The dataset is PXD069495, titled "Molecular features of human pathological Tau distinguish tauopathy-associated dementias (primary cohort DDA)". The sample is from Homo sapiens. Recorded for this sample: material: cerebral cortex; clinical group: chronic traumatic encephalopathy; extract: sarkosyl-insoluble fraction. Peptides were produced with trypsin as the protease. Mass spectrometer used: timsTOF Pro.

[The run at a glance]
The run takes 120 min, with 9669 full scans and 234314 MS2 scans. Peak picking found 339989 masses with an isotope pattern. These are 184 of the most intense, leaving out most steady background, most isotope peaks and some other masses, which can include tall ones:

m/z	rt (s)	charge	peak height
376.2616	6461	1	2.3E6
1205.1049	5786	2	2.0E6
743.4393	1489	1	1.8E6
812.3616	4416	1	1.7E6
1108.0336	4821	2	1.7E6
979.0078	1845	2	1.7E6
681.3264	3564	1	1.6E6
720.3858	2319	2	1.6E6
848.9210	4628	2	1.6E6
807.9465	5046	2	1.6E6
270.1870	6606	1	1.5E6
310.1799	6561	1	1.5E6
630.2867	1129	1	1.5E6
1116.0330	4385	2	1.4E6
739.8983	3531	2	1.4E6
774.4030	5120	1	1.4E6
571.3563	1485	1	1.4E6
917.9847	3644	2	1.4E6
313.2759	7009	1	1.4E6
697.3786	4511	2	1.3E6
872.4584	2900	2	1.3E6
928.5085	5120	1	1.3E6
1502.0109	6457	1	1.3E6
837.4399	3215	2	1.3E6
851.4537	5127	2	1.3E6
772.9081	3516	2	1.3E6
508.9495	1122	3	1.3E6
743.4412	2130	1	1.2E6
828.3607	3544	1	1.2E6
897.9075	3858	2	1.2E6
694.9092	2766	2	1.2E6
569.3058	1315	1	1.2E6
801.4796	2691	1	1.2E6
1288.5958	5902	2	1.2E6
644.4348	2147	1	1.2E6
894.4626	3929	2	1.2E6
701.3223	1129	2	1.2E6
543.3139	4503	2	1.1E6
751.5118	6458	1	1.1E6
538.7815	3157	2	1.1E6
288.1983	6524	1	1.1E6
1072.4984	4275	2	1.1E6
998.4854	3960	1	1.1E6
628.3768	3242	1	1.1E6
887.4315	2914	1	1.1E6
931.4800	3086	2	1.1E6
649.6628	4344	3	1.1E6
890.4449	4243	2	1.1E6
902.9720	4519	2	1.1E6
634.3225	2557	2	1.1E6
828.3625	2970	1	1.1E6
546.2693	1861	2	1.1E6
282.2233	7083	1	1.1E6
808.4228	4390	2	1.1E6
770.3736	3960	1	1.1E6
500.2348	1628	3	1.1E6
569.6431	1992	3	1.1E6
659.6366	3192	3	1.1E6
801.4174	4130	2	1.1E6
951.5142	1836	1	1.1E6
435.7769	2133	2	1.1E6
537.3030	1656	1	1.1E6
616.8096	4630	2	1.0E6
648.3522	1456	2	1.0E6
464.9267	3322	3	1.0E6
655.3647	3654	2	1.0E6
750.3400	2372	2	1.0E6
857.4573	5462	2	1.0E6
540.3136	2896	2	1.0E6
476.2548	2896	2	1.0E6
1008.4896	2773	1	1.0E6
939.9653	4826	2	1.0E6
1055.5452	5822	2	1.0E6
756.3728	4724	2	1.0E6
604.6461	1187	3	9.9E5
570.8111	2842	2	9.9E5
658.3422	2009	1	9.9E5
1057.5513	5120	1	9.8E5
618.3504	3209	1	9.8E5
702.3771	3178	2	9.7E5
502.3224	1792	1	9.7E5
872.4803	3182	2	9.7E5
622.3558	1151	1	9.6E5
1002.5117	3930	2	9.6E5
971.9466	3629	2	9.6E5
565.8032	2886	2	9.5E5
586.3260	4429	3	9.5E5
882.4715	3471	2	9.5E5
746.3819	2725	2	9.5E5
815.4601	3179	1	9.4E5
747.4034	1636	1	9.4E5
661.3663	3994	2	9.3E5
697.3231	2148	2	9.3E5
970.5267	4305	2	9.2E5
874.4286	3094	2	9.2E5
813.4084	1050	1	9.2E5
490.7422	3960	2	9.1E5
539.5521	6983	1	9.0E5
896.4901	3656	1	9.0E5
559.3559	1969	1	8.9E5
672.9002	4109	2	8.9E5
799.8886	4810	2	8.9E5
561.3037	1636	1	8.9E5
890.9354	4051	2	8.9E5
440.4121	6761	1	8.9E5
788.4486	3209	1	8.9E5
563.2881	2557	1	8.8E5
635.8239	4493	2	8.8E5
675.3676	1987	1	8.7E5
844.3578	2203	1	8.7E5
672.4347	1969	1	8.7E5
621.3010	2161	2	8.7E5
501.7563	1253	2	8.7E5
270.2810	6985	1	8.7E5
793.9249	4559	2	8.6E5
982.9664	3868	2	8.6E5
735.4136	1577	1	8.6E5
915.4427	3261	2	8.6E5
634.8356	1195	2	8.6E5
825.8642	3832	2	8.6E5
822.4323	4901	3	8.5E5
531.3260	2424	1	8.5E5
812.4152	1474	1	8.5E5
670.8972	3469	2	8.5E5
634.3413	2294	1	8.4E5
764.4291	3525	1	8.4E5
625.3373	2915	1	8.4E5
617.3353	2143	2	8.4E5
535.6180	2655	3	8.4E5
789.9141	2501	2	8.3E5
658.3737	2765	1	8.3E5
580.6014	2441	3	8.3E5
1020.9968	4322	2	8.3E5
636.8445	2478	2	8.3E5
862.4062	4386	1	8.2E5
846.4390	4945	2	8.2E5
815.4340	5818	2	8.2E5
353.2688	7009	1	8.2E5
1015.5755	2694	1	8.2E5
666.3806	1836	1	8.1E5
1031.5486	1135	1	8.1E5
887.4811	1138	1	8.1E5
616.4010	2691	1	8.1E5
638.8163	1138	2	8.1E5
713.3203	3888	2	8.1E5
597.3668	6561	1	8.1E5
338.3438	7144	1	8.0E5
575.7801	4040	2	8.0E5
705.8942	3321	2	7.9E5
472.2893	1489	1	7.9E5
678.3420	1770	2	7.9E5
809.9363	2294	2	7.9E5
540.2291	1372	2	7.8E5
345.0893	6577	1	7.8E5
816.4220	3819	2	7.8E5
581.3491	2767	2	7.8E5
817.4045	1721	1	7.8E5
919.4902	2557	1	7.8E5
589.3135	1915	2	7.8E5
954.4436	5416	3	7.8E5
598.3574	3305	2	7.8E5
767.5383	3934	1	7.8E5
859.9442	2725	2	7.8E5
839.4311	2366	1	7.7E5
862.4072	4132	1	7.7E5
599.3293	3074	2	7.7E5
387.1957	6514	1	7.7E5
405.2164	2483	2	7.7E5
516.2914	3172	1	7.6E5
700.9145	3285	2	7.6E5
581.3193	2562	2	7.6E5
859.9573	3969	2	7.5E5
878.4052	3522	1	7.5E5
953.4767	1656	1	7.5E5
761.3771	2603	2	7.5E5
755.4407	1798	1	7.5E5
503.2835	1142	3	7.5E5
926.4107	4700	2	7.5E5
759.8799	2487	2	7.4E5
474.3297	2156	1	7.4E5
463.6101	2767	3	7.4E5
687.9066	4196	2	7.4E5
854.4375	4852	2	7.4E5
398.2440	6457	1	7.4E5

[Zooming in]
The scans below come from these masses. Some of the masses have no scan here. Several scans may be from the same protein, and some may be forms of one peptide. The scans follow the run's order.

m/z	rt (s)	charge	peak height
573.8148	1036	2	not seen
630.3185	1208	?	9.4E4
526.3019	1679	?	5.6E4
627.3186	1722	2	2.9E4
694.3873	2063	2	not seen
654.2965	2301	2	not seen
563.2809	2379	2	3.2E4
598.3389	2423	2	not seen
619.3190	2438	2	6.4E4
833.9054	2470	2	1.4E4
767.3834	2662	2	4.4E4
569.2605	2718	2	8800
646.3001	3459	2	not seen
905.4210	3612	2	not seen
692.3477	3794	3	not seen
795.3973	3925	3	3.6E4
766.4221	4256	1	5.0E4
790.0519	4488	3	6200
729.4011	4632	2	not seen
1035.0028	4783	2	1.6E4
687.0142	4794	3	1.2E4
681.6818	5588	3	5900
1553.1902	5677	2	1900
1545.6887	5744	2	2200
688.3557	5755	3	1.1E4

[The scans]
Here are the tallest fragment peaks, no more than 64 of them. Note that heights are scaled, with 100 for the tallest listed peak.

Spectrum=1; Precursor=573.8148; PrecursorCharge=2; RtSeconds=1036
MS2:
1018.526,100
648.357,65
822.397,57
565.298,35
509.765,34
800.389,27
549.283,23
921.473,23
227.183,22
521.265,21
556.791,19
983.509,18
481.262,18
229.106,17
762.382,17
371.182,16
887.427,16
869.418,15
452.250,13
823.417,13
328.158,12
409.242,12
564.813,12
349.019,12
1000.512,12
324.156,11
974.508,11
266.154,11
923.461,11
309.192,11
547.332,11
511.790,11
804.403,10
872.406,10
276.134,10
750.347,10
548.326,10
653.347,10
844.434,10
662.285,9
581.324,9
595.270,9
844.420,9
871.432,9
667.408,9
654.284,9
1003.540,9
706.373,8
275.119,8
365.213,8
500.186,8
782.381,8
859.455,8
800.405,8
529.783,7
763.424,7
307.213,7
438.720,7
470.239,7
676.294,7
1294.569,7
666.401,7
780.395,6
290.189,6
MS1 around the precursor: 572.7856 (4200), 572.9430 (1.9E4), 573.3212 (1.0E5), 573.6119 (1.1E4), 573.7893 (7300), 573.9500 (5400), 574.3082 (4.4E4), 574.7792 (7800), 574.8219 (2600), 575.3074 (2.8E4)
Ranking:
* KPVC(pam)VSDSLK [confident]
Source protein: 1-phosphatidylinositol 4,5-bisphosphate phosphodiesterase beta-1 (PLCB1, Q9NQ66)
Interpreted peaks: 1018.53 [y9]; 648.36 [y6]; 822.40 [y7]; 565.30 [precursor-NH3 2+]; 509.77 [y9 2+]; 549.28 [y5]; 921.47 [y8]; 481.26 [b4-H2O]; 887.43 [b8]; 869.42 [b8-H2O]; 564.81 [precursor-H2O 2+]; 1000.51 [b9]; 804.40 [y7-H2O]; 782.38 [b7-H2O]; 800.41 [b7]; 307.21 [b3-H2O]

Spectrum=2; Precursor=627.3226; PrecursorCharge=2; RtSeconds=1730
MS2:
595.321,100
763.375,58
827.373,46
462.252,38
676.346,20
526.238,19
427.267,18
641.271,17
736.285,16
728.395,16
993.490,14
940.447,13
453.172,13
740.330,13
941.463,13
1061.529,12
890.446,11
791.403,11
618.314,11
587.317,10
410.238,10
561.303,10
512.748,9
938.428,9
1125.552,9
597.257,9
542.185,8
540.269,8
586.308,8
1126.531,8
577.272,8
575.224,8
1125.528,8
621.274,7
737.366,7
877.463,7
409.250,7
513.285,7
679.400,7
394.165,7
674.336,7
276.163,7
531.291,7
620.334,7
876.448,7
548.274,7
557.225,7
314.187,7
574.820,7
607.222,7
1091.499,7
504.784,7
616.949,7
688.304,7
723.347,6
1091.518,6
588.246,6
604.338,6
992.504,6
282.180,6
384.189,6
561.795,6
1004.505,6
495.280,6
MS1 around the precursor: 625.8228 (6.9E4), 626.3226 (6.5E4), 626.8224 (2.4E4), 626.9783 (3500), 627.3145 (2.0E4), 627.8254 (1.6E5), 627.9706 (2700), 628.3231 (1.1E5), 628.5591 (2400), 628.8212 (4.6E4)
Ranking:
* KGQISVDGFM(ox)R [confident]
Source protein: 1-phosphatidylinositol 4,5-bisphosphate phosphodiesterase beta-1 (PLCB1, Q9NQ66)
Interpreted peaks: 595.32 [precursor-CH4SO 2+]; 763.38 [y7-CH4SO]; 827.37 [y7]; 676.35 [y6-CH4SO]; 526.24 [y4]; 427.27 [b4]; 641.27 [y5]; 728.40 [b7]; 940.45 [y8]; 740.33 [y6]; 1061.53 [b10-H2O]; 618.31 [precursor-H2O 2+]; 410.24 [b4-NH3]; 540.27 [b10 2+]; 1126.53 [y10 M+1]; 577.27 [y5-CH4SO]; 1125.53 [y10]; 409.25 [b4-H2O]; 314.19 [b3]

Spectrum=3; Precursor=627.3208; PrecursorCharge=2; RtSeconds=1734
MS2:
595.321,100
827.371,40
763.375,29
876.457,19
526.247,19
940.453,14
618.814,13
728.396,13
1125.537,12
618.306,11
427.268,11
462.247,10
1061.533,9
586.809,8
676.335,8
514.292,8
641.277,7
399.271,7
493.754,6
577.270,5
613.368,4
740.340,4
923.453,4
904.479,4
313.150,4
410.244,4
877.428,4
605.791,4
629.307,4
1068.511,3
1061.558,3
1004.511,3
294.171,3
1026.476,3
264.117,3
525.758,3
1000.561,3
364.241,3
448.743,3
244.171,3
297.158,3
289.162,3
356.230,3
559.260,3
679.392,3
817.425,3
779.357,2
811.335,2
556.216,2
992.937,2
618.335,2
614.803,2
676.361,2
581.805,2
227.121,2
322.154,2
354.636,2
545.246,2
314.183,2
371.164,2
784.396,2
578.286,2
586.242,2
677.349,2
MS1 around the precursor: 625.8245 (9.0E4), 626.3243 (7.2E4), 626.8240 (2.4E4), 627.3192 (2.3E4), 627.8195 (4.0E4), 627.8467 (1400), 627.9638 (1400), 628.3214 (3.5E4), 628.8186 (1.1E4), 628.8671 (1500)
The same precursor as scan 2 and at about the same time. Recurring here: scan 2's b4, b7, y4, y5, y6, y7, y8 and y10.
Ranking:
* KGQISVDGFM(ox)R [confident]
Source protein: 1-phosphatidylinositol 4,5-bisphosphate phosphodiesterase beta-1 (PLCB1, Q9NQ66)
Interpreted peaks: 595.32 [precursor-CH4SO 2+]; 827.37 [y7]; 763.38 [y7-CH4SO]; 876.46 [y8-CH4SO]; 526.25 [y4]; 940.45 [y8]; 618.81 [precursor-NH3 2+]; 728.40 [b7]; 1125.54 [y10]; 618.31 [precursor-H2O 2+]; 427.27 [b4]; 462.25 [y4-CH4SO]; 1061.53 [y10-CH4SO]; 514.29 [b5]; 641.28 [y5]; 399.27 [a4]; 577.27 [y5-CH4SO]; 613.37 [b6]; 740.34 [y6]; 410.24 [b4-NH3]; 1068.51 [y9]; 1004.51 [y9-CH4SO]; 525.76 [y9-H2O 2+]; 297.16 [b3-NH3]; 322.15 [y2]; 314.18 [b3]

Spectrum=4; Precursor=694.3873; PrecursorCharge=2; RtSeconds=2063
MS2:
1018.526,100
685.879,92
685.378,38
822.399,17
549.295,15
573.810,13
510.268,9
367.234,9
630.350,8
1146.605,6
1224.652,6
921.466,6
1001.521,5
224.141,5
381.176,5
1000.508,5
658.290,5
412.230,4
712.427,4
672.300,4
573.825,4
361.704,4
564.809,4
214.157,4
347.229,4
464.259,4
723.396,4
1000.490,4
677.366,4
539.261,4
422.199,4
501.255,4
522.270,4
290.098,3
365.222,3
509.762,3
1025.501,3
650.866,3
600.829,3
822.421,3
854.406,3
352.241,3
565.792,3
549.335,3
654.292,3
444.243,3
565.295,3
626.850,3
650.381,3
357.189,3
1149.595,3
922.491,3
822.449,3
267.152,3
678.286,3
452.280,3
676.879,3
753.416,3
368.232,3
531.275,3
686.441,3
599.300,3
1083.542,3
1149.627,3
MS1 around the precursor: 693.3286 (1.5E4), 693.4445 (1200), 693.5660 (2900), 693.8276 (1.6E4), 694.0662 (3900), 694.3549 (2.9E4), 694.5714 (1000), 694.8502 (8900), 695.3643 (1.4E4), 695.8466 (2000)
Against scan 1, the neutral mass is about 241.14 Da heavier. Recurring here: scan 1's y5, y7, y8, y9 and y9 2+.
Ranking:
* QLKPVC(pam)VSDSLK [confident]
Source protein: 1-phosphatidylinositol 4,5-bisphosphate phosphodiesterase beta-1 (PLCB1, Q9NQ66)
Interpreted peaks: 1018.53 [y9]; 685.88 [precursor-NH3 2+]; 685.38 [precursor-H2O 2+]; 822.40 [y7]; 549.30 [y5]; 573.81 [y10 2+]; 630.35 [y11 2+]; 1146.61 [y10]; 921.47 [y8]; 224.14 [b2-H2O]; 1000.51 [y9-H2O]; 672.30 [internal-PVC(pam)VSD]; 361.70 [b6-H2O 2+]; 564.81 [y10-H2O 2+]; 214.16 [a2]; 347.23 [y3]; 723.40 [b6-NH3]; 501.26 [y9-NH3 2+]; 290.10 [internal-SDS]; 509.76 [y9 2+]; 565.79 [y10-NH3 2+ M+1]; 549.34 [b5-NH3]; 444.24 [y4-H2O]; 565.30 [y10-NH3 2+]; 822.45 [b7-NH3]; 531.28 [y5-H2O]

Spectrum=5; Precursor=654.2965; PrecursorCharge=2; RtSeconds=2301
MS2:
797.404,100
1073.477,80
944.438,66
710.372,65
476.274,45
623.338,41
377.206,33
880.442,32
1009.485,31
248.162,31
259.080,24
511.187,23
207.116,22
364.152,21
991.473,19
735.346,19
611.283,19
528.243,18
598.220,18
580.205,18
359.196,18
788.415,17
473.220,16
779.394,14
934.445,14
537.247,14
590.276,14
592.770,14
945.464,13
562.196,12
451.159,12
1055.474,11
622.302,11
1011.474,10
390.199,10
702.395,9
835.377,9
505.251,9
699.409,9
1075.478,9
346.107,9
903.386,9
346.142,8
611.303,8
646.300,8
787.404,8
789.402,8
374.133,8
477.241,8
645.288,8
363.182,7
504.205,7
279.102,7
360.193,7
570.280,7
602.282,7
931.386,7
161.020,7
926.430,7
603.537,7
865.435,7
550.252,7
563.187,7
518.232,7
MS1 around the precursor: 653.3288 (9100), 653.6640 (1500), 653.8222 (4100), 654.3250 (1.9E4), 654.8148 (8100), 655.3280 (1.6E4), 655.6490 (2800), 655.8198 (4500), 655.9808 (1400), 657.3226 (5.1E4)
Ranking:
* SFEM(ox)SSFVETK [confident]
Source protein: 1-phosphatidylinositol 4,5-bisphosphate phosphodiesterase beta-1 (PLCB1, Q9NQ66)
Interpreted peaks: 797.40 [y7]; 1073.48 [y9]; 944.44 [y8]; 710.37 [y6]; 476.27 [y4]; 623.34 [y5]; 377.21 [y3]; 880.44 [y8-CH4SO]; 1009.49 [y9-CH4SO]; 248.16 [y2]; 511.19 [b4]; 207.12 [a2]; 364.15 [b3]; 528.24 [y9-H2O 2+]; 598.22 [b5]; 580.21 [b5-H2O]; 359.20 [y3-H2O]; 779.39 [y7-H2O]; 537.25 [y9 2+]; 1055.47 [y9-H2O]; 390.20 [y7-H2O 2+]; 505.25 [y9-CH4SO 2+]; 346.14 [b3-H2O]; 645.29 [precursor-H2O 2+]; 931.39 [b8]; 926.43 [y8-H2O]

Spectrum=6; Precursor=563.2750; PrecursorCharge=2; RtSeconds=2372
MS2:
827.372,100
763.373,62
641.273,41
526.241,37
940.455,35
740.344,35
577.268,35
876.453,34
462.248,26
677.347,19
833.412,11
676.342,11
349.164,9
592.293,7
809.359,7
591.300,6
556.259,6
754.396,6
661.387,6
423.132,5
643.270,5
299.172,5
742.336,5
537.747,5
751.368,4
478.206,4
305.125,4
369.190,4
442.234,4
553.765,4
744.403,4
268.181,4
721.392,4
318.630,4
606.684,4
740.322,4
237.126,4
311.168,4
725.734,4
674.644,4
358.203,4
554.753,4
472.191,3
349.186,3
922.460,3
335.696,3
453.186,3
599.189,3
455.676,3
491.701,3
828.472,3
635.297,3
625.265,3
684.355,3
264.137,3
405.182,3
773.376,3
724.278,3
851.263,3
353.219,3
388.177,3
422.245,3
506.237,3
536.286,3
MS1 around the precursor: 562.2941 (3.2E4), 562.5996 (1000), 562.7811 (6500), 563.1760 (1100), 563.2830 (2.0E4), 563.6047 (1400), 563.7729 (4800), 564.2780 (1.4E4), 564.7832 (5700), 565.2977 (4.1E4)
Compared with scan 3, the neutral mass is about 128.09 Da lighter. Shared peaks include that scan's y4, y5, y6, y7 and y8. Moved by the same mass: scan 3's b4 to 299.17 (b3 here).
Ranking:
* GQISVDGFM(ox)R [confident]
Source protein: 1-phosphatidylinositol 4,5-bisphosphate phosphodiesterase beta-1 (PLCB1, Q9NQ66)
Interpreted peaks: 827.37 [y7]; 763.37 [y7-CH4SO]; 641.27 [y5]; 526.24 [y4]; 940.46 [y8]; 740.34 [y6]; 876.45 [y8-CH4SO]; 462.25 [y4-CH4SO]; 676.34 [y6-CH4SO]; 809.36 [y7-H2O]; 299.17 [b3]; 305.13 [y2-NH3]; 554.75 [precursor-NH3 2+]; 405.18 [y7-H2O 2+]

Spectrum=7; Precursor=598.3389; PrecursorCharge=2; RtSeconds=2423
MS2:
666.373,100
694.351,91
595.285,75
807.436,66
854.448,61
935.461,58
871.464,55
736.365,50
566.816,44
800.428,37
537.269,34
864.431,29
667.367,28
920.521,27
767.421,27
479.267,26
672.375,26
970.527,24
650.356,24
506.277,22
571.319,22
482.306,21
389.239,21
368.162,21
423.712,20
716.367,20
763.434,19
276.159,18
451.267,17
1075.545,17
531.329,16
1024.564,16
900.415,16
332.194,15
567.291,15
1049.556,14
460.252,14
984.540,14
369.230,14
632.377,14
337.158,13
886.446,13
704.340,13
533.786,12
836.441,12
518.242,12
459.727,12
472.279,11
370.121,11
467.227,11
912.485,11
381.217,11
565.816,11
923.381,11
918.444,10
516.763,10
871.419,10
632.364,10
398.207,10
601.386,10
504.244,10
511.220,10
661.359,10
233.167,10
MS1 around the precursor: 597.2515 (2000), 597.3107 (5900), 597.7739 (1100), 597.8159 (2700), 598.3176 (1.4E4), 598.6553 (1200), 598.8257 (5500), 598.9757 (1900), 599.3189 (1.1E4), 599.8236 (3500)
Ranking:
* QE(-h2o)QVQVLIEK [doubtful]
Source protein: 1-phosphatidylinositol 4,5-bisphosphate phosphodiesterase beta-1 (PLCB1, Q9NQ66), if the peptide is right
Interpreted peaks: 694.35 [b6]; 595.29 [b5]; 807.44 [b7]; 920.52 [b8]; 389.24 [y3]; 368.16 [b3]; 276.16 [y2]; 567.29 [a5]; 1049.56 [b9]; 467.23 [b4]; 601.39 [y5]

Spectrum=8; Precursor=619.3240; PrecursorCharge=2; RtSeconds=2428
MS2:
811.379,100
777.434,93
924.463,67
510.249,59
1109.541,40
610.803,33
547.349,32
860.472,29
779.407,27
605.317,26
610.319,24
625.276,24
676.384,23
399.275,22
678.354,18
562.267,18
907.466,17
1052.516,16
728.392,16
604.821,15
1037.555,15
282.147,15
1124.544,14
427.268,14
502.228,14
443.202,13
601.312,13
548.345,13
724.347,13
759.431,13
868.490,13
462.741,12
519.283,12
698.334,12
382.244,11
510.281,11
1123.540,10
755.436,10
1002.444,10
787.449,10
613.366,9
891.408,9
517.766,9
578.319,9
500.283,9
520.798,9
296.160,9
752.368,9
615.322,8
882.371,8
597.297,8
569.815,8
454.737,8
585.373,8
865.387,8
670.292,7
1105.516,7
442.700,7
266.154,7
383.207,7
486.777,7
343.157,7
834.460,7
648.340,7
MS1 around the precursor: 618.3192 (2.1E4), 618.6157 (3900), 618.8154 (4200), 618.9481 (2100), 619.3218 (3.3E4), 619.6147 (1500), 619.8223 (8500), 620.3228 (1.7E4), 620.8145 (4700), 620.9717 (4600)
Against scan 3, the neutral mass is about 15.99 Da lighter. The peaks in common include that scan's b4, b6 and b7. Moved by the same mass: scan 3's y4 to 510.25, y5 to 625.28, y6 to 724.35, y7 to 811.38, y8 to 924.46.
Ranking:
* KGQISVDGFMR [confident]
Source protein: 1-phosphatidylinositol 4,5-bisphosphate phosphodiesterase beta-1 (PLCB1, Q9NQ66)
Interpreted peaks: 811.38 [y7]; 924.46 [y8]; 510.25 [y4]; 1109.54 [y10]; 610.80 [precursor-NH3 2+]; 610.32 [precursor-H2O 2+]; 625.28 [y5]; 399.28 [a4]; 1052.52 [y9]; 728.39 [b7]; 427.27 [b4]; 724.35 [y6]; 462.74 [y8 2+]; 613.37 [b6]; 517.77 [y9-H2O 2+]; 585.37 [a6]

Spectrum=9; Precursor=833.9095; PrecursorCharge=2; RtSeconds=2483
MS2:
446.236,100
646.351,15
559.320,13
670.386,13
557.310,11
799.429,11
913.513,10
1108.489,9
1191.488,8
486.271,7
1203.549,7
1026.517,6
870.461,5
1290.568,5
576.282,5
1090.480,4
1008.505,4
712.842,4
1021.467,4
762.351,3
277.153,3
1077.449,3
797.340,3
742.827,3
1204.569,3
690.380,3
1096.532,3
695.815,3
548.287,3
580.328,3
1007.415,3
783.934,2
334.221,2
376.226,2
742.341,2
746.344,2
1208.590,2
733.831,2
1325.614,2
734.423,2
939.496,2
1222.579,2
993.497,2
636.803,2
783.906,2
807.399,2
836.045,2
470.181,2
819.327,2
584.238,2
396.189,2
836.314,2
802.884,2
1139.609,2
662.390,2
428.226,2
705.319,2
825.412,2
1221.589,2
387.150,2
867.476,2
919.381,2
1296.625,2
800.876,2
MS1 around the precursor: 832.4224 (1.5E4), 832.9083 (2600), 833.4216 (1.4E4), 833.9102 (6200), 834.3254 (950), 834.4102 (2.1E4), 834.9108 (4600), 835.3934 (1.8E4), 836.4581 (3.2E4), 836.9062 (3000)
Ranking:
* RVETALEAC(triox)SLPSSR [fairly confident]
Source protein: 1-phosphatidylinositol 4,5-bisphosphate phosphodiesterase beta-1 (PLCB1, Q9NQ66)
Interpreted peaks: 446.24 [y4]; 646.35 [y6]; 559.32 [y5]; 670.39 [b6]; 557.31 [b5]; 799.43 [b7]; 1108.49 [b10]; 486.27 [b4]; 1203.55 [b11-H2O]; 870.46 [b8]; 1090.48 [b10-H2O]; 1021.47 [b9]; 797.34 [y7]; 1204.57 [b11-NH3]; 428.23 [y4-H2O]; 1221.59 [b11]

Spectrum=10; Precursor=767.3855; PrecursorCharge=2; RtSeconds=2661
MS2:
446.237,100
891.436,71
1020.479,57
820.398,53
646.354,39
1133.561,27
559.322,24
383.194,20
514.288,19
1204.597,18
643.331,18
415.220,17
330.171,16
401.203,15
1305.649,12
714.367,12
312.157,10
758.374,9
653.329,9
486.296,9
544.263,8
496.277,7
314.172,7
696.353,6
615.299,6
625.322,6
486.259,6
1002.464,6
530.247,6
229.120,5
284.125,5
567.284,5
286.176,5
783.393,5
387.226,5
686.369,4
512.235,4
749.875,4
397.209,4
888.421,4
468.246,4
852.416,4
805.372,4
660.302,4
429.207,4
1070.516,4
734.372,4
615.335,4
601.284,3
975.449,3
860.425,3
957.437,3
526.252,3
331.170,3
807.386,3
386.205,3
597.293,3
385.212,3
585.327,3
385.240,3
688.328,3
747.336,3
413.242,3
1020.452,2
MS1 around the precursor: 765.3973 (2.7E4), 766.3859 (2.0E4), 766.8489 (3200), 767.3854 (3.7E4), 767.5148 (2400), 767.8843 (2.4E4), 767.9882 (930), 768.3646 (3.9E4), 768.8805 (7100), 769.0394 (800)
Compared with scan 9, this peptide measures about 133.05 Da lighter. Shared peaks include that scan's y4, y5 and y6. Moved by the same mass: that scan's b9 to 888.42 (b8 here), b10 to 975.45 (b9 here).
Ranking:
* VETALEAC(pam)SLPSSR [confident]
Source protein: 1-phosphatidylinositol 4,5-bisphosphate phosphodiesterase beta-1 (PLCB1, Q9NQ66)
Interpreted peaks: 446.24 [y4]; 891.44 [y8]; 1020.48 [y9]; 820.40 [y7]; 646.35 [y6]; 1133.56 [y10]; 559.32 [y5]; 383.19 [b4-H2O]; 514.29 [b5]; 1204.60 [y11]; 643.33 [b6]; 415.22 [internal-ETAL]; 330.17 [b3]; 401.20 [b4]; 1305.65 [y12]; 714.37 [b7]; 312.16 [b3-H2O]; 758.37 [precursor-H2O 2+]; 653.33 [y12 2+]; 486.30 [a5]; 496.28 [b5-H2O]; 314.17 [internal-ALE]; 696.35 [b7-H2O]; 625.32 [b6-H2O]; 1002.46 [y9-H2O]; 229.12 [b2]; 567.28 [y10 2+]; 286.18 [internal-TAL]; 686.37 [a7]; 888.42 [b8]; 429.21 [y4-NH3]; 1070.52 [b10-H2O]; 615.34 [a6]; 975.45 [b9]; 860.43 [a8]; 957.44 [b9-H2O]; 331.17 [y3-H2O]; 385.21 [internal-ALEA]

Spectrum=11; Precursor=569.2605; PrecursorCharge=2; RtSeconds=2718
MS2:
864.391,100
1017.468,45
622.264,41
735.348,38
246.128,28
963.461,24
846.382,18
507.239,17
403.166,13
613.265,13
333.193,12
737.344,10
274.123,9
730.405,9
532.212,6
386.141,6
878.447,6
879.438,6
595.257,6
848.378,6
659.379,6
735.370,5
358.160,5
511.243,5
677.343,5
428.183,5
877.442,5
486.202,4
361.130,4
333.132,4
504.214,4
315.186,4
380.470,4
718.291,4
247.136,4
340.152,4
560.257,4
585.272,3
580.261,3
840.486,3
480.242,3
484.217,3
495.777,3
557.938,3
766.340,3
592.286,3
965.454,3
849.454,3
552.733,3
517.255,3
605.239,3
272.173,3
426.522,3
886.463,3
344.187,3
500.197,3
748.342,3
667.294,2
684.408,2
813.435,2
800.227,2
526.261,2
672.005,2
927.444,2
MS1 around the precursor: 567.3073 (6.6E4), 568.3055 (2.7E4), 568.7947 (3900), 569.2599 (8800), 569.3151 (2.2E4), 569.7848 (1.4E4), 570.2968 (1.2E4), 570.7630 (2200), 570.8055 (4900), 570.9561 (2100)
Ranking:
* C(pam)VELDC(pam)WK [confident]
Source protein: 1-phosphatidylinositol 4,5-bisphosphate phosphodiesterase beta-1 (PLCB1, Q9NQ66) (or a close relative)
Interpreted peaks: 864.39 [y6]; 622.26 [y4]; 735.35 [y5]; 246.13 [a2]; 963.46 [y7]; 846.38 [y6-H2O]; 507.24 [y3]; 403.17 [b3]; 613.27 [b5-H2O]; 333.19 [y2]; 274.12 [b2]; 532.21 [internal-ELDC(pam)]; 358.16 [internal-ELD]; 340.15 [internal-ELD-H2O]; 560.26 [precursor-H2O 2+]; 605.24 [y4-NH3]

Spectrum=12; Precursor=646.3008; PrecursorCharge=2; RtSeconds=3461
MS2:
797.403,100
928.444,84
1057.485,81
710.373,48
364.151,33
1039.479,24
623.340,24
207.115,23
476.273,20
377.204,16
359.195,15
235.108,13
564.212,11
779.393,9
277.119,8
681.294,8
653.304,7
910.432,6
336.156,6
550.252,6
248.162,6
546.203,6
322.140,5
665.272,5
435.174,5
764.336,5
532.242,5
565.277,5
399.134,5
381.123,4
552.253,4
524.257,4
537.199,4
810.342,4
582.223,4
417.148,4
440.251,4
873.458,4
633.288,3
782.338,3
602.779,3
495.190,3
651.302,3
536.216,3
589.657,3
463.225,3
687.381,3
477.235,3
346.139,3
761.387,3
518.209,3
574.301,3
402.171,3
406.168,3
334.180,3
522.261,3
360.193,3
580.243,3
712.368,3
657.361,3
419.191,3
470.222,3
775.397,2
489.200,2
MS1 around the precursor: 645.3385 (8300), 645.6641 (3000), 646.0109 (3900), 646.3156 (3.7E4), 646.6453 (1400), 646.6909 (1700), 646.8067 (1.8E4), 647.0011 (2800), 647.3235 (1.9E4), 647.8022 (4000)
Compared with scan 5, this peptide measures about 15.99 Da lighter. Shared peaks include scan 5's b3, y2, y3, y4, y5, y6 and y7. Shifted by that mass: that scan's b4 to 495.19, b5 to 582.22, y8 to 928.44, y9 to 1057.49.
Ranking:
* SFEMSSFVETK [confident]
Source protein: 1-phosphatidylinositol 4,5-bisphosphate phosphodiesterase beta-1 (PLCB1, Q9NQ66)
Interpreted peaks: 797.40 [y7]; 928.44 [y8]; 1057.49 [y9]; 710.37 [y6]; 364.15 [b3]; 1039.48 [y9-H2O]; 623.34 [y5]; 207.12 [a2]; 476.27 [y4]; 377.20 [y3]; 359.20 [y3-H2O]; 235.11 [b2]; 564.21 [b5-H2O]; 779.39 [y7-H2O]; 277.12 [internal-FE]; 910.43 [y8-H2O]; 336.16 [a3]; 248.16 [y2]; 322.14 [internal-SSF]; 582.22 [b5]; 602.78 [y10 2+]; 495.19 [b4]; 477.24 [internal-FVET]; 346.14 [b3-H2O]

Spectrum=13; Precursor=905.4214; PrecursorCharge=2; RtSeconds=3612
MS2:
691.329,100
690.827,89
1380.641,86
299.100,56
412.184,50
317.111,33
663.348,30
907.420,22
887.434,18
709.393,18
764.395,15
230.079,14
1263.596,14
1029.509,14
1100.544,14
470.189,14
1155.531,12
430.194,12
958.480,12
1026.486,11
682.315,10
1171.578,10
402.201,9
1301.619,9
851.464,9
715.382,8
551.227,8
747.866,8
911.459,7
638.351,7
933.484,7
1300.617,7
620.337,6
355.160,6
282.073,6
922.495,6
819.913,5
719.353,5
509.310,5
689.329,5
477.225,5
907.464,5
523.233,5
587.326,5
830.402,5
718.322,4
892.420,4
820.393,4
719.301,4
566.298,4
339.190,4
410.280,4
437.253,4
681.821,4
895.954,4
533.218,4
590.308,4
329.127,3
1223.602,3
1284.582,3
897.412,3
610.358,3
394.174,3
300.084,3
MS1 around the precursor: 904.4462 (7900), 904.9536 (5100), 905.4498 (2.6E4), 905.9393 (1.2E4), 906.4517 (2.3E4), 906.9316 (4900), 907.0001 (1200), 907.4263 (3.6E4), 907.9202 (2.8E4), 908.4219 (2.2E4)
Ranking:
* NDSIPQEDFTPEVYR [confident]
Source protein: 1-phosphatidylinositol 4,5-bisphosphate phosphodiesterase beta-1 (PLCB1, Q9NQ66)
Interpreted peaks: 691.33 [y11 2+ M+1]; 690.83 [y11 2+]; 1380.64 [y11]; 299.10 [b3-H2O]; 412.18 [b4-H2O]; 317.11 [b3]; 663.35 [y5]; 764.40 [y6]; 230.08 [b2]; 470.19 [internal-PQED]; 1155.53 [y9]; 430.19 [b4]; 1026.49 [y8]; 682.32 [y11-NH3 2+]; 402.20 [a4]; 911.46 [y7]; 355.16 [internal-PQE]; 566.30 [y4]; 437.25 [y3]; 681.82 [y11-H2O 2+]; 300.08 [b3-NH3]

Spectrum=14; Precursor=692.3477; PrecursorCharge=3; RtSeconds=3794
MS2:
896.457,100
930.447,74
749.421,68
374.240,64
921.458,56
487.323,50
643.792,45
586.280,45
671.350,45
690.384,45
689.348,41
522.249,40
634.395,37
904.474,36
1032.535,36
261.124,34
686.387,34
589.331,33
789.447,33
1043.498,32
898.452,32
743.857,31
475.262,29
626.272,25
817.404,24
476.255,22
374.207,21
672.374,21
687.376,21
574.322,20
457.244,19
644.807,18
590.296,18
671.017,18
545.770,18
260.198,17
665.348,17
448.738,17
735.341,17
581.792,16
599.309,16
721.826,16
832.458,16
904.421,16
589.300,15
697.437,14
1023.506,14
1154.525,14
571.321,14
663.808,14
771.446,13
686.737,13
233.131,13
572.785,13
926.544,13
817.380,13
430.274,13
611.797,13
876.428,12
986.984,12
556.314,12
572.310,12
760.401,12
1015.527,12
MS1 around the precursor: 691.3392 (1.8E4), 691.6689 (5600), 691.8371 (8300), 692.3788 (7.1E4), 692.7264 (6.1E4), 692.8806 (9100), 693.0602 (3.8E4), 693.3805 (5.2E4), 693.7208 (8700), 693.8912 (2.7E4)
Ranking:
* SKPYLTVDQM(ox)M(ox)DFINLK [confident]
Source protein: 1-phosphatidylinositol 4,5-bisphosphate phosphodiesterase beta-1 (PLCB1, Q9NQ66)
Interpreted peaks: 896.46 [y7]; 930.45 [y15 2+]; 749.42 [y6]; 374.24 [y3]; 921.46 [y15-H2O 2+]; 487.32 [y4]; 643.79 [y10 2+]; 586.28 [y9 2+]; 690.38 [b6]; 689.35 [internal-PYLTVD]; 522.25 [y8 2+]; 634.40 [y5]; 904.47 [b8]; 1032.54 [b9]; 261.12 [internal-PY]; 589.33 [b5]; 789.45 [b7]; 1043.50 [y8]; 898.45 [y15-CH4SO 2+]; 743.86 [y12 2+]; 476.26 [b4]; 374.21 [internal-PYL]; 672.37 [b6-H2O]; 574.32 [internal-PYLTV]; 590.30 [b10 2+]; 671.02 [precursor-CH4SO 3+]; 260.20 [y2]; 448.74 [y7 2+]; 735.34 [y12-NH3 2+]; 832.46 [y7-CH4SO]; 1154.53 [y9-NH3]; 571.32 [b5-H2O]; 663.81 [b11 2+]; 771.45 [b7-H2O]; 233.13 [internal-PY-CO]; 611.80 [y10-CH4SO 2+]; 572.31 [b5-NH3]; 1015.53 [b9-NH3]

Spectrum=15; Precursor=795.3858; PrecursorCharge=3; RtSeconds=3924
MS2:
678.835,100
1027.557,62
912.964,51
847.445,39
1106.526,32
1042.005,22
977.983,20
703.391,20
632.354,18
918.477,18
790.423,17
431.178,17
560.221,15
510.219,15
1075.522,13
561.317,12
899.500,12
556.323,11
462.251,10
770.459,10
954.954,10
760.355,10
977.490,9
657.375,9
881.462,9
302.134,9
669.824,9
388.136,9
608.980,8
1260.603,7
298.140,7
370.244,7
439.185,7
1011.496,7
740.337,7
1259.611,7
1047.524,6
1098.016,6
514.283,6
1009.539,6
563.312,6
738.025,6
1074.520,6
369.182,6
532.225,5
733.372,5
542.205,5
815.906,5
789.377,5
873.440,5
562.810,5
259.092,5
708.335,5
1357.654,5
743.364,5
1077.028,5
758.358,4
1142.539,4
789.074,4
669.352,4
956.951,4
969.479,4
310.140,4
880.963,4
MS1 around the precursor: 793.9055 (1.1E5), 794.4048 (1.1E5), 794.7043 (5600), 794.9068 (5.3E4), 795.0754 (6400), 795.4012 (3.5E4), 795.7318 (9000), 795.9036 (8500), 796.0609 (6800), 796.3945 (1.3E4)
Ranking:
* TAEEEPVITHGFTM(ox)TTEISFK [fairly confident]
Source protein: 1-phosphatidylinositol 4,5-bisphosphate phosphodiesterase beta-1 (PLCB1, Q9NQ66)
Interpreted peaks: 912.96 [y16 2+]; 1106.53 [y19 2+]; 1042.01 [y18 2+]; 977.98 [y17 2+ M+1]; 431.18 [b4]; 560.22 [b5]; 977.49 [y17 2+]; 881.46 [y16-CH4SO 2+ M+1]; 302.13 [b3]; 388.14 [internal-EEE]; 1098.02 [y19-NH3 2+]; 738.03 [y19 3+]; 532.23 [a5]; 542.21 [b5-H2O]; 789.38 [precursor-H2O 3+]; 758.36 [y13 2+]; 880.96 [y16-CH4SO 2+]
Another precursor seems to contribute: KQIWTLEQPPDEAGSAAVC(pam)LR, 3+, precursor 795.08. Ions: 370.24 [b3]; 462.25 [y3]; 556.32 [b4]; 561.32 [y4]; 632.35 [y5]; 657.38 [b5]; 703.39 [y6]; 770.46 [b6]; 790.42 [y7]; 847.45 [y8]; 899.50 [b7]; 918.48 [y9]; 1027.56 [b8]; 1047.52 [y10]; 1259.61 [y12]

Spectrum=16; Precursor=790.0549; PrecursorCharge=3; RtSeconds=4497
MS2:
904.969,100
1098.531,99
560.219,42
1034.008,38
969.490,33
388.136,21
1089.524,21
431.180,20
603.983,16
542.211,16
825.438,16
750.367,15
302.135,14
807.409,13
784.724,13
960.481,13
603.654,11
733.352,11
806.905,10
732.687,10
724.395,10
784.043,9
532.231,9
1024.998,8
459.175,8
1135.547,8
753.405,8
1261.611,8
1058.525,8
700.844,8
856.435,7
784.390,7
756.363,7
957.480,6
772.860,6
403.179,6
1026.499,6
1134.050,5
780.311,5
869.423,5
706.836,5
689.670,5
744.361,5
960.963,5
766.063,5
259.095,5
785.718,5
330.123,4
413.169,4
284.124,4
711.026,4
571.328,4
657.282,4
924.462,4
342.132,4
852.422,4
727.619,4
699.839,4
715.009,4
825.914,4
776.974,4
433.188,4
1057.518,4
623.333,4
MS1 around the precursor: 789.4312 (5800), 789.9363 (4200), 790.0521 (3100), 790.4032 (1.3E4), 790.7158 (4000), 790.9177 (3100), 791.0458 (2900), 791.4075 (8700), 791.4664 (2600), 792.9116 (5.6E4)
Against scan 15, the neutral mass is about 15.99 Da lighter. The peaks in common include scan 15's b3, b4 and b5. Shifted by that mass, divided by the ion's charge: scan 15's y13 2+ to 750.37, y16 2+ to 904.97, y17 2+ to 969.49, y18 2+ to 1034.01, y19 2+ to 1098.53.
Ranking:
* TAEEEPVITHGFTMTTEISFK [confident]
Source protein: 1-phosphatidylinositol 4,5-bisphosphate phosphodiesterase beta-1 (PLCB1, Q9NQ66)
Interpreted peaks: 904.97 [y16 2+]; 1098.53 [y19 2+]; 560.22 [b5]; 1034.01 [y18 2+]; 969.49 [y17 2+]; 388.14 [internal-EEE]; 1089.52 [b10-H2O]; 431.18 [b4]; 542.21 [b5-H2O]; 825.44 [y7]; 750.37 [y13 2+]; 302.14 [b3]; 807.41 [y14 2+ M+1]; 960.48 [y17-H2O 2+]; 806.91 [y14 2+]; 732.69 [y19 3+]; 724.40 [y6]; 784.04 [precursor-H2O 3+]; 1025.00 [y18-H2O 2+]; 459.18 [internal-AEEE]; 1261.61 [y11]; 856.44 [y15 2+]; 756.36 [y20 3+]; 403.18 [a4]; 1134.05 [y20 2+]; 869.42 [b8]; 706.84 [b13 2+]; 689.67 [y18 3+]; 960.96 [y17-NH3 2+]; 259.10 [internal-EE]; 413.17 [b4-H2O]; 284.12 [b3-H2O]; 657.28 [b6]; 699.84 [y12 2+]; 1057.52 [y9]; 623.33 [y5]

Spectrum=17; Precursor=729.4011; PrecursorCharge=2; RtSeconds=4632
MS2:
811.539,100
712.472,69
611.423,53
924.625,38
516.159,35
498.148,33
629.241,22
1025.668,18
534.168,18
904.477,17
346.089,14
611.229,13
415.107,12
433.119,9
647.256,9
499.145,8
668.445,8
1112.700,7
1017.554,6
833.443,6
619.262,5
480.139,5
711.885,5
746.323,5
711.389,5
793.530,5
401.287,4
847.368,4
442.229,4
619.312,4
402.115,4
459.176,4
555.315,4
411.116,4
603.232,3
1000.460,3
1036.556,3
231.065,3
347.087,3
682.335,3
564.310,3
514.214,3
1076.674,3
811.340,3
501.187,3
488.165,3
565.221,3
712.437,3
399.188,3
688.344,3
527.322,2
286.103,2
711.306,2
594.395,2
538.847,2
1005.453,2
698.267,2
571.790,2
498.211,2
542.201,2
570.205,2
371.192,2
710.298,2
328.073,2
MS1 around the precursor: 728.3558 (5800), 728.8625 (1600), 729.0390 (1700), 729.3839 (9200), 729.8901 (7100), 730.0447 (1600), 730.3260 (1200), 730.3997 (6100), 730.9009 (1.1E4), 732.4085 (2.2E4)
Ranking:
* DDDSTIVTPIILR [confident]
Source protein: 1-phosphatidylinositol 4,5-bisphosphate phosphodiesterase beta-1 (PLCB1, Q9NQ66)
Interpreted peaks: 811.54 [y7]; 712.47 [y6]; 611.42 [y5]; 924.63 [y8]; 516.16 [b5-H2O]; 629.24 [b6-H2O]; 1025.67 [y9]; 534.17 [b5]; 346.09 [b3]; 415.11 [b4-H2O]; 433.12 [b4]; 647.26 [b6]; 1112.70 [y10]; 619.26 [a6]; 746.32 [b7]; 793.53 [y7-H2O]; 401.29 [y3]; 847.37 [b8]; 231.07 [b2]; 594.40 [y5-NH3]; 328.07 [b3-H2O]

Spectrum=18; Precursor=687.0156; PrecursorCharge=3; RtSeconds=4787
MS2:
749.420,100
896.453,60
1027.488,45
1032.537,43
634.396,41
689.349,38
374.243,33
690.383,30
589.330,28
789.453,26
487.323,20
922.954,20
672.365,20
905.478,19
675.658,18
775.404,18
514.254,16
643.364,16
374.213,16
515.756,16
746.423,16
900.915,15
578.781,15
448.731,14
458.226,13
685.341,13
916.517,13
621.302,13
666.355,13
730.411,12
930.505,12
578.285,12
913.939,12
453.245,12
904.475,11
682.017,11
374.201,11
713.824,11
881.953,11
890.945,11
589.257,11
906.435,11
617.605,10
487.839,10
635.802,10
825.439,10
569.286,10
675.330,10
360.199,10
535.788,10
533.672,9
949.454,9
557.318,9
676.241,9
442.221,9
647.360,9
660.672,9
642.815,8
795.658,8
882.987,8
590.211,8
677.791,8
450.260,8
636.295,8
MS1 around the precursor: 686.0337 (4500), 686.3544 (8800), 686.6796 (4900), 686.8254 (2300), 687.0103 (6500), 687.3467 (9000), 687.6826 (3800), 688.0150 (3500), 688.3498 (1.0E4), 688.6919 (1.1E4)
Relative to scan 14, this peptide measures about 16.00 Da lighter. Recurring here: that scan's b8, b9, y3, y4, y5, y6, y7 and y7 2+. Moved by the same mass, divided by the ion's charge: that scan's y8 to 1027.49, y8 2+ to 514.25, y9 2+ to 578.29, y10 2+ to 635.80.
Ranking:
* SKPYLTVDQMM(ox)DFINLK [confident]
Source protein: 1-phosphatidylinositol 4,5-bisphosphate phosphodiesterase beta-1 (PLCB1, Q9NQ66)
Interpreted peaks: 749.42 [y6]; 896.45 [y7]; 1027.49 [y8]; 1032.54 [b9]; 634.40 [y5]; 689.35 [internal-PYLTVD]; 374.24 [y3]; 690.38 [b6]; 589.33 [b5]; 789.45 [b7]; 487.32 [y4]; 672.37 [b6-H2O]; 514.25 [y8 2+]; 578.78 [y9 2+ M+1]; 448.73 [y7 2+]; 685.34 [y11 2+]; 578.29 [y9 2+]; 913.94 [y15-NH3 2+]; 904.48 [b8]; 635.80 [y10 2+]; 569.29 [y9-H2O 2+]

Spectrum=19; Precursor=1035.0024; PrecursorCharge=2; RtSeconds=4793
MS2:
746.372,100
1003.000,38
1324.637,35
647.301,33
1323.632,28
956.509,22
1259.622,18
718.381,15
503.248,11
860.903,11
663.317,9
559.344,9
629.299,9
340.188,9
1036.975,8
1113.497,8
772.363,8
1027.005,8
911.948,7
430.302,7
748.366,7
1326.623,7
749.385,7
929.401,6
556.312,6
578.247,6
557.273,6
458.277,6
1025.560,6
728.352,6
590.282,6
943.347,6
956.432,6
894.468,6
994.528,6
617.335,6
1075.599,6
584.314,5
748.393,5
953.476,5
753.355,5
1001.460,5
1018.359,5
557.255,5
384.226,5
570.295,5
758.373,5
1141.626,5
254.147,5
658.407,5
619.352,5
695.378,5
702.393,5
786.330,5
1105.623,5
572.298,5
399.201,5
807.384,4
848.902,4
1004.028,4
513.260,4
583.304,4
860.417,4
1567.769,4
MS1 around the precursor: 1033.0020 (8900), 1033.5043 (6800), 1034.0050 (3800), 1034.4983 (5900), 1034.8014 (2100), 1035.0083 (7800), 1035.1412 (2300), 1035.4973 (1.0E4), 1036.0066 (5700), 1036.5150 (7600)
Ranking:
* YPLESGVPLPSPM(ox)DLM(ox)YK [fairly confident]
Source protein: 1-phosphatidylinositol 4,5-bisphosphate phosphodiesterase beta-1 (PLCB1, Q9NQ66)
Interpreted peaks: 746.37 [b7]; 1003.00 [precursor-CH4SO 2+]; 1324.64 [y11 M+1]; 647.30 [b6]; 1323.63 [y11]; 956.51 [b9]; 718.38 [a7]; 503.25 [b4]; 629.30 [b6-H2O]; 340.19 [internal-PLE]; 1113.50 [y9]; 929.40 [y7]; 728.35 [b7-H2O]; 590.28 [b5]; 953.48 [y17 2+]; 557.26 [y9 2+]; 570.30 [y4]

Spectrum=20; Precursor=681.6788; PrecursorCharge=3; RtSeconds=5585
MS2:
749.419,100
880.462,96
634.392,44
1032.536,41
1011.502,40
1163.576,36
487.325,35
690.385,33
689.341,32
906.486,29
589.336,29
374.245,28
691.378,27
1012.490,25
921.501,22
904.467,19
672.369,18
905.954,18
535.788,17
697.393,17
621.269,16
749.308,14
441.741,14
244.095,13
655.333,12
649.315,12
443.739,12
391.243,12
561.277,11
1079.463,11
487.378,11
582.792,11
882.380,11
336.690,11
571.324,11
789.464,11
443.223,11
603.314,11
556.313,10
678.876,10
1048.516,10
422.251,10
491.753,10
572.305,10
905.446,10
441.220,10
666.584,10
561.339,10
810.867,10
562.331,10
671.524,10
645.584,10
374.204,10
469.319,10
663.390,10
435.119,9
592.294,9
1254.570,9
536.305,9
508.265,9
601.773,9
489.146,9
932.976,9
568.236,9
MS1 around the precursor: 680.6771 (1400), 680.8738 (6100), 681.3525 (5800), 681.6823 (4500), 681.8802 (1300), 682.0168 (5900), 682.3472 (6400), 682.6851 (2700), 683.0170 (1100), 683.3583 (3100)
Against scan 18, the neutral mass is about 16.01 Da lighter. The peaks in common include that scan's b6, b7, b8, b9, y3, y4, y5 and y6. Shifted by that mass: scan 18's y7 to 880.46.
Ranking:
* SKPYLTVDQMMDFINLK [confident]
Source protein: 1-phosphatidylinositol 4,5-bisphosphate phosphodiesterase beta-1 (PLCB1, Q9NQ66)
Interpreted peaks: 749.42 [y6]; 880.46 [y7]; 634.39 [y5]; 1032.54 [b9]; 1011.50 [y8]; 1163.58 [b10]; 487.33 [y4]; 690.39 [b6]; 589.34 [b5]; 374.25 [y3]; 904.47 [b8]; 672.37 [b6-H2O]; 905.95 [y15-NH3 2+]; 244.10 [internal-DQ]; 443.74 [b8-H2O 2+]; 561.28 [y9-H2O 2+]; 336.69 [b6-H2O 2+]; 571.32 [b5-H2O]; 789.46 [b7]; 572.31 [b5-NH3]; 905.45 [y15-H2O 2+]; 561.34 [a5]; 1254.57 [y10]; 508.27 [b9-NH3 2+]

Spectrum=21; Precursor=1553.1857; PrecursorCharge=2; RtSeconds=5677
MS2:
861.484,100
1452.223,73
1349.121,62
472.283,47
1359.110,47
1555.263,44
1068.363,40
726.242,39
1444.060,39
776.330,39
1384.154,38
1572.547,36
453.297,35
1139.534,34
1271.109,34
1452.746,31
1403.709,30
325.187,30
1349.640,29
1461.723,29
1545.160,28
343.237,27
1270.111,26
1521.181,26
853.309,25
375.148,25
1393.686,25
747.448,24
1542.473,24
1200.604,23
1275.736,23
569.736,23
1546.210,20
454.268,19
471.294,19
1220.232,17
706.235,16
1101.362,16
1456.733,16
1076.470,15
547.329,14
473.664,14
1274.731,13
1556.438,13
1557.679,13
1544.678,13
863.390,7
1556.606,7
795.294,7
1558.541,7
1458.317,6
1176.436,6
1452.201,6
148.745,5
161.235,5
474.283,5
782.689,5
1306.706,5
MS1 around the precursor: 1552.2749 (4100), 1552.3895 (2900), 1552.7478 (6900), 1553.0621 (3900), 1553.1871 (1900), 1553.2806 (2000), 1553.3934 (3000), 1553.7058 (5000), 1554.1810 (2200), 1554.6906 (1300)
Ranking:
* SSM(ox)DEGTAGSEAMATEEMSNLVNYIQPVK [leaning]
* SSMDEGTAGSEAM(ox)ATEEMSNLVNYIQPVK [doubtful]
Same sequence; the site is what is uncertain.
Source protein: 1-phosphatidylinositol 4,5-bisphosphate phosphodiesterase beta-1 (PLCB1, Q9NQ66)
Interpreted peaks, assuming the first: 861.48 [y7]; 1068.36 [b11]; 1384.15 [y26-NH3 2+]; 343.24 [y3]; 747.45 [y6]; 454.27 [y4-NH3]; 471.29 [y4]; 706.24 [b7-H2O]; 1274.73 [y11]; 1544.68 [precursor-NH3 2+]; 795.29 [b8]

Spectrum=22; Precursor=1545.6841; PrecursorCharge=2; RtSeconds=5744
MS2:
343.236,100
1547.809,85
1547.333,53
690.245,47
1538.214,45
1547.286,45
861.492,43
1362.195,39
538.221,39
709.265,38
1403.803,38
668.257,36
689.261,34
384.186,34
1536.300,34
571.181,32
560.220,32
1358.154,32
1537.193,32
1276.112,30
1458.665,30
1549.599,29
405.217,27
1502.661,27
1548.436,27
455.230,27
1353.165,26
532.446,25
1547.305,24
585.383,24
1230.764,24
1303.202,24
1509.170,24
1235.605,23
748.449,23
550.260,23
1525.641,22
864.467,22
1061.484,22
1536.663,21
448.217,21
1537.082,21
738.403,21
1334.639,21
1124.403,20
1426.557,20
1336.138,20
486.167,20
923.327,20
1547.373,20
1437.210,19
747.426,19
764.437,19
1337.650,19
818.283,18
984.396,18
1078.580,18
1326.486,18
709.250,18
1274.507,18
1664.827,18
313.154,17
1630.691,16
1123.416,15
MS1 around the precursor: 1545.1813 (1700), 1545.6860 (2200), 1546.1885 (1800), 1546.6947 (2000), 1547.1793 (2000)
Ranking:
* SSMDEGTAGSEAMATEEMSN(deam)LVNYIQPVK [tentative]
Source protein: 1-phosphatidylinositol 4,5-bisphosphate phosphodiesterase beta-1 (PLCB1, Q9NQ66), if the peptide is right
Interpreted peaks: 343.24 [y3]; 690.25 [b7-H2O]; 861.49 [y7]; 1537.19 [precursor-NH3 2+]; 1458.67 [y27 2+]; 405.22 [internal-YIQ]; 1536.66 [precursor-H2O 2+]; 1426.56 [b15]; 923.33 [b10]; 747.43 [y6]; 818.28 [b9-H2O]; 1664.83 [y14]; 1123.42 [b12]

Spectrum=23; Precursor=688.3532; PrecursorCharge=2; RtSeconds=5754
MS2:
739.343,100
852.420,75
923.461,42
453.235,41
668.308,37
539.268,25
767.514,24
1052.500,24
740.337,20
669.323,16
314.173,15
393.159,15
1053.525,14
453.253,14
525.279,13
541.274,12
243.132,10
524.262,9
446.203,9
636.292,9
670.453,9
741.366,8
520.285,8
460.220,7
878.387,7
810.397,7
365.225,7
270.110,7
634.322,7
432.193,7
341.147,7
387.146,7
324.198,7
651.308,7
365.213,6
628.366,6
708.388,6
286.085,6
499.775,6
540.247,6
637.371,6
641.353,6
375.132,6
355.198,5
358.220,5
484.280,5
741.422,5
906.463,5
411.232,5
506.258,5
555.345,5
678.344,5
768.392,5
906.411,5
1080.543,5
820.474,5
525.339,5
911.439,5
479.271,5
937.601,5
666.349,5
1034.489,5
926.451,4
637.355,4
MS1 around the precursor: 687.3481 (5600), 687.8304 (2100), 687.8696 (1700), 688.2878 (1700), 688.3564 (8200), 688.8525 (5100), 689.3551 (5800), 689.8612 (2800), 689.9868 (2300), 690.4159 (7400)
Ranking:
* (pyro)-EVIEAIAEC(pam)AFK [leaning]
Source protein: 1-phosphatidylinositol 4,5-bisphosphate phosphodiesterase beta-1 (PLCB1, Q9NQ66), if the peptide is right
Interpreted peaks: 739.34 [y6]; 852.42 [y7]; 923.46 [y8]; 453.24 [b4]; 668.31 [y5]; 539.27 [y4]; 1052.50 [y9]; 393.16 [internal-C(pam)AF]; 243.13 [internal-IE]; 524.26 [b5]; 324.20 [b3]; 365.21 [y3]; 708.39 [b7]; 375.13 [internal-AEC(pam)]; 506.26 [b5-H2O]; 1034.49 [y9-H2O]; 637.36 [b6]

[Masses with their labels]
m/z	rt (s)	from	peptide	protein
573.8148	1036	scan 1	KPVC(pam)VSDSLK	PLCB1
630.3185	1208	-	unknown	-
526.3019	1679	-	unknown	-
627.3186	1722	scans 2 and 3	KGQISVDGFM(ox)R	PLCB1
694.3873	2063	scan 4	QLKPVC(pam)VSDSLK	PLCB1
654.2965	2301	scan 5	SFEM(ox)SSFVETK	PLCB1
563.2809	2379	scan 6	GQISVDGFM(ox)R	PLCB1
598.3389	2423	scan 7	QE(-h2o)QVQVLIEK (only a guess)	PLCB1, if the peptide is right
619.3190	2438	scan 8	KGQISVDGFMR	PLCB1
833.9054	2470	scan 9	RVETALEAC(triox)SLPSSR	PLCB1
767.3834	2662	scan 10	VETALEAC(pam)SLPSSR	PLCB1
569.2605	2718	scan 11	C(pam)VELDC(pam)WK	PLCB1 (or a close relative)
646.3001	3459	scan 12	SFEMSSFVETK	PLCB1
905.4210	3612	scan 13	NDSIPQEDFTPEVYR	PLCB1
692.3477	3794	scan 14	SKPYLTVDQM(ox)M(ox)DFINLK	PLCB1
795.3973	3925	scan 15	TAEEEPVITHGFTM(ox)TTEISFK	PLCB1
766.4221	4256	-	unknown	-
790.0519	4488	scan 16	TAEEEPVITHGFTMTTEISFK	PLCB1
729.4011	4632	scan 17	DDDSTIVTPIILR	PLCB1
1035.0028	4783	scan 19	YPLESGVPLPSPM(ox)DLM(ox)YK	PLCB1
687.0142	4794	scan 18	SKPYLTVDQMM(ox)DFINLK	PLCB1
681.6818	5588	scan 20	SKPYLTVDQMMDFINLK	PLCB1
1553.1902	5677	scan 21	SSM(ox)DEGTAGSEAMATEEMSNLVNYIQPVK (site uncertain)	PLCB1
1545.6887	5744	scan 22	SSMDEGTAGSEAMATEEMSN(deam)LVNYIQPVK (only a guess)	PLCB1, if the peptide is right
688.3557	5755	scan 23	(pyro)-EVIEAIAEC(pam)AFK (uncertain)	PLCB1, if the peptide is right

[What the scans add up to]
- Scans 1, 2, 3, 4, 5, 6, 8, 9, 10, 11, 12, 13, 14, 15, 16, 17, 18, 19, 20 and 21: 14 peptides of 1-phosphatidylinositol 4,5-bisphosphate phosphodiesterase beta-1 (PLCB1, Q9NQ66). These scans cover residues 12-23, 32-44, 184-213, 236-252, 287-297, 359-366, 369-389, 444-461, 523-551 and 564-574 of its 1216 residues. 1 of the peptides could also come from a close relative. Scans 7, 22 and 23 may belong here too.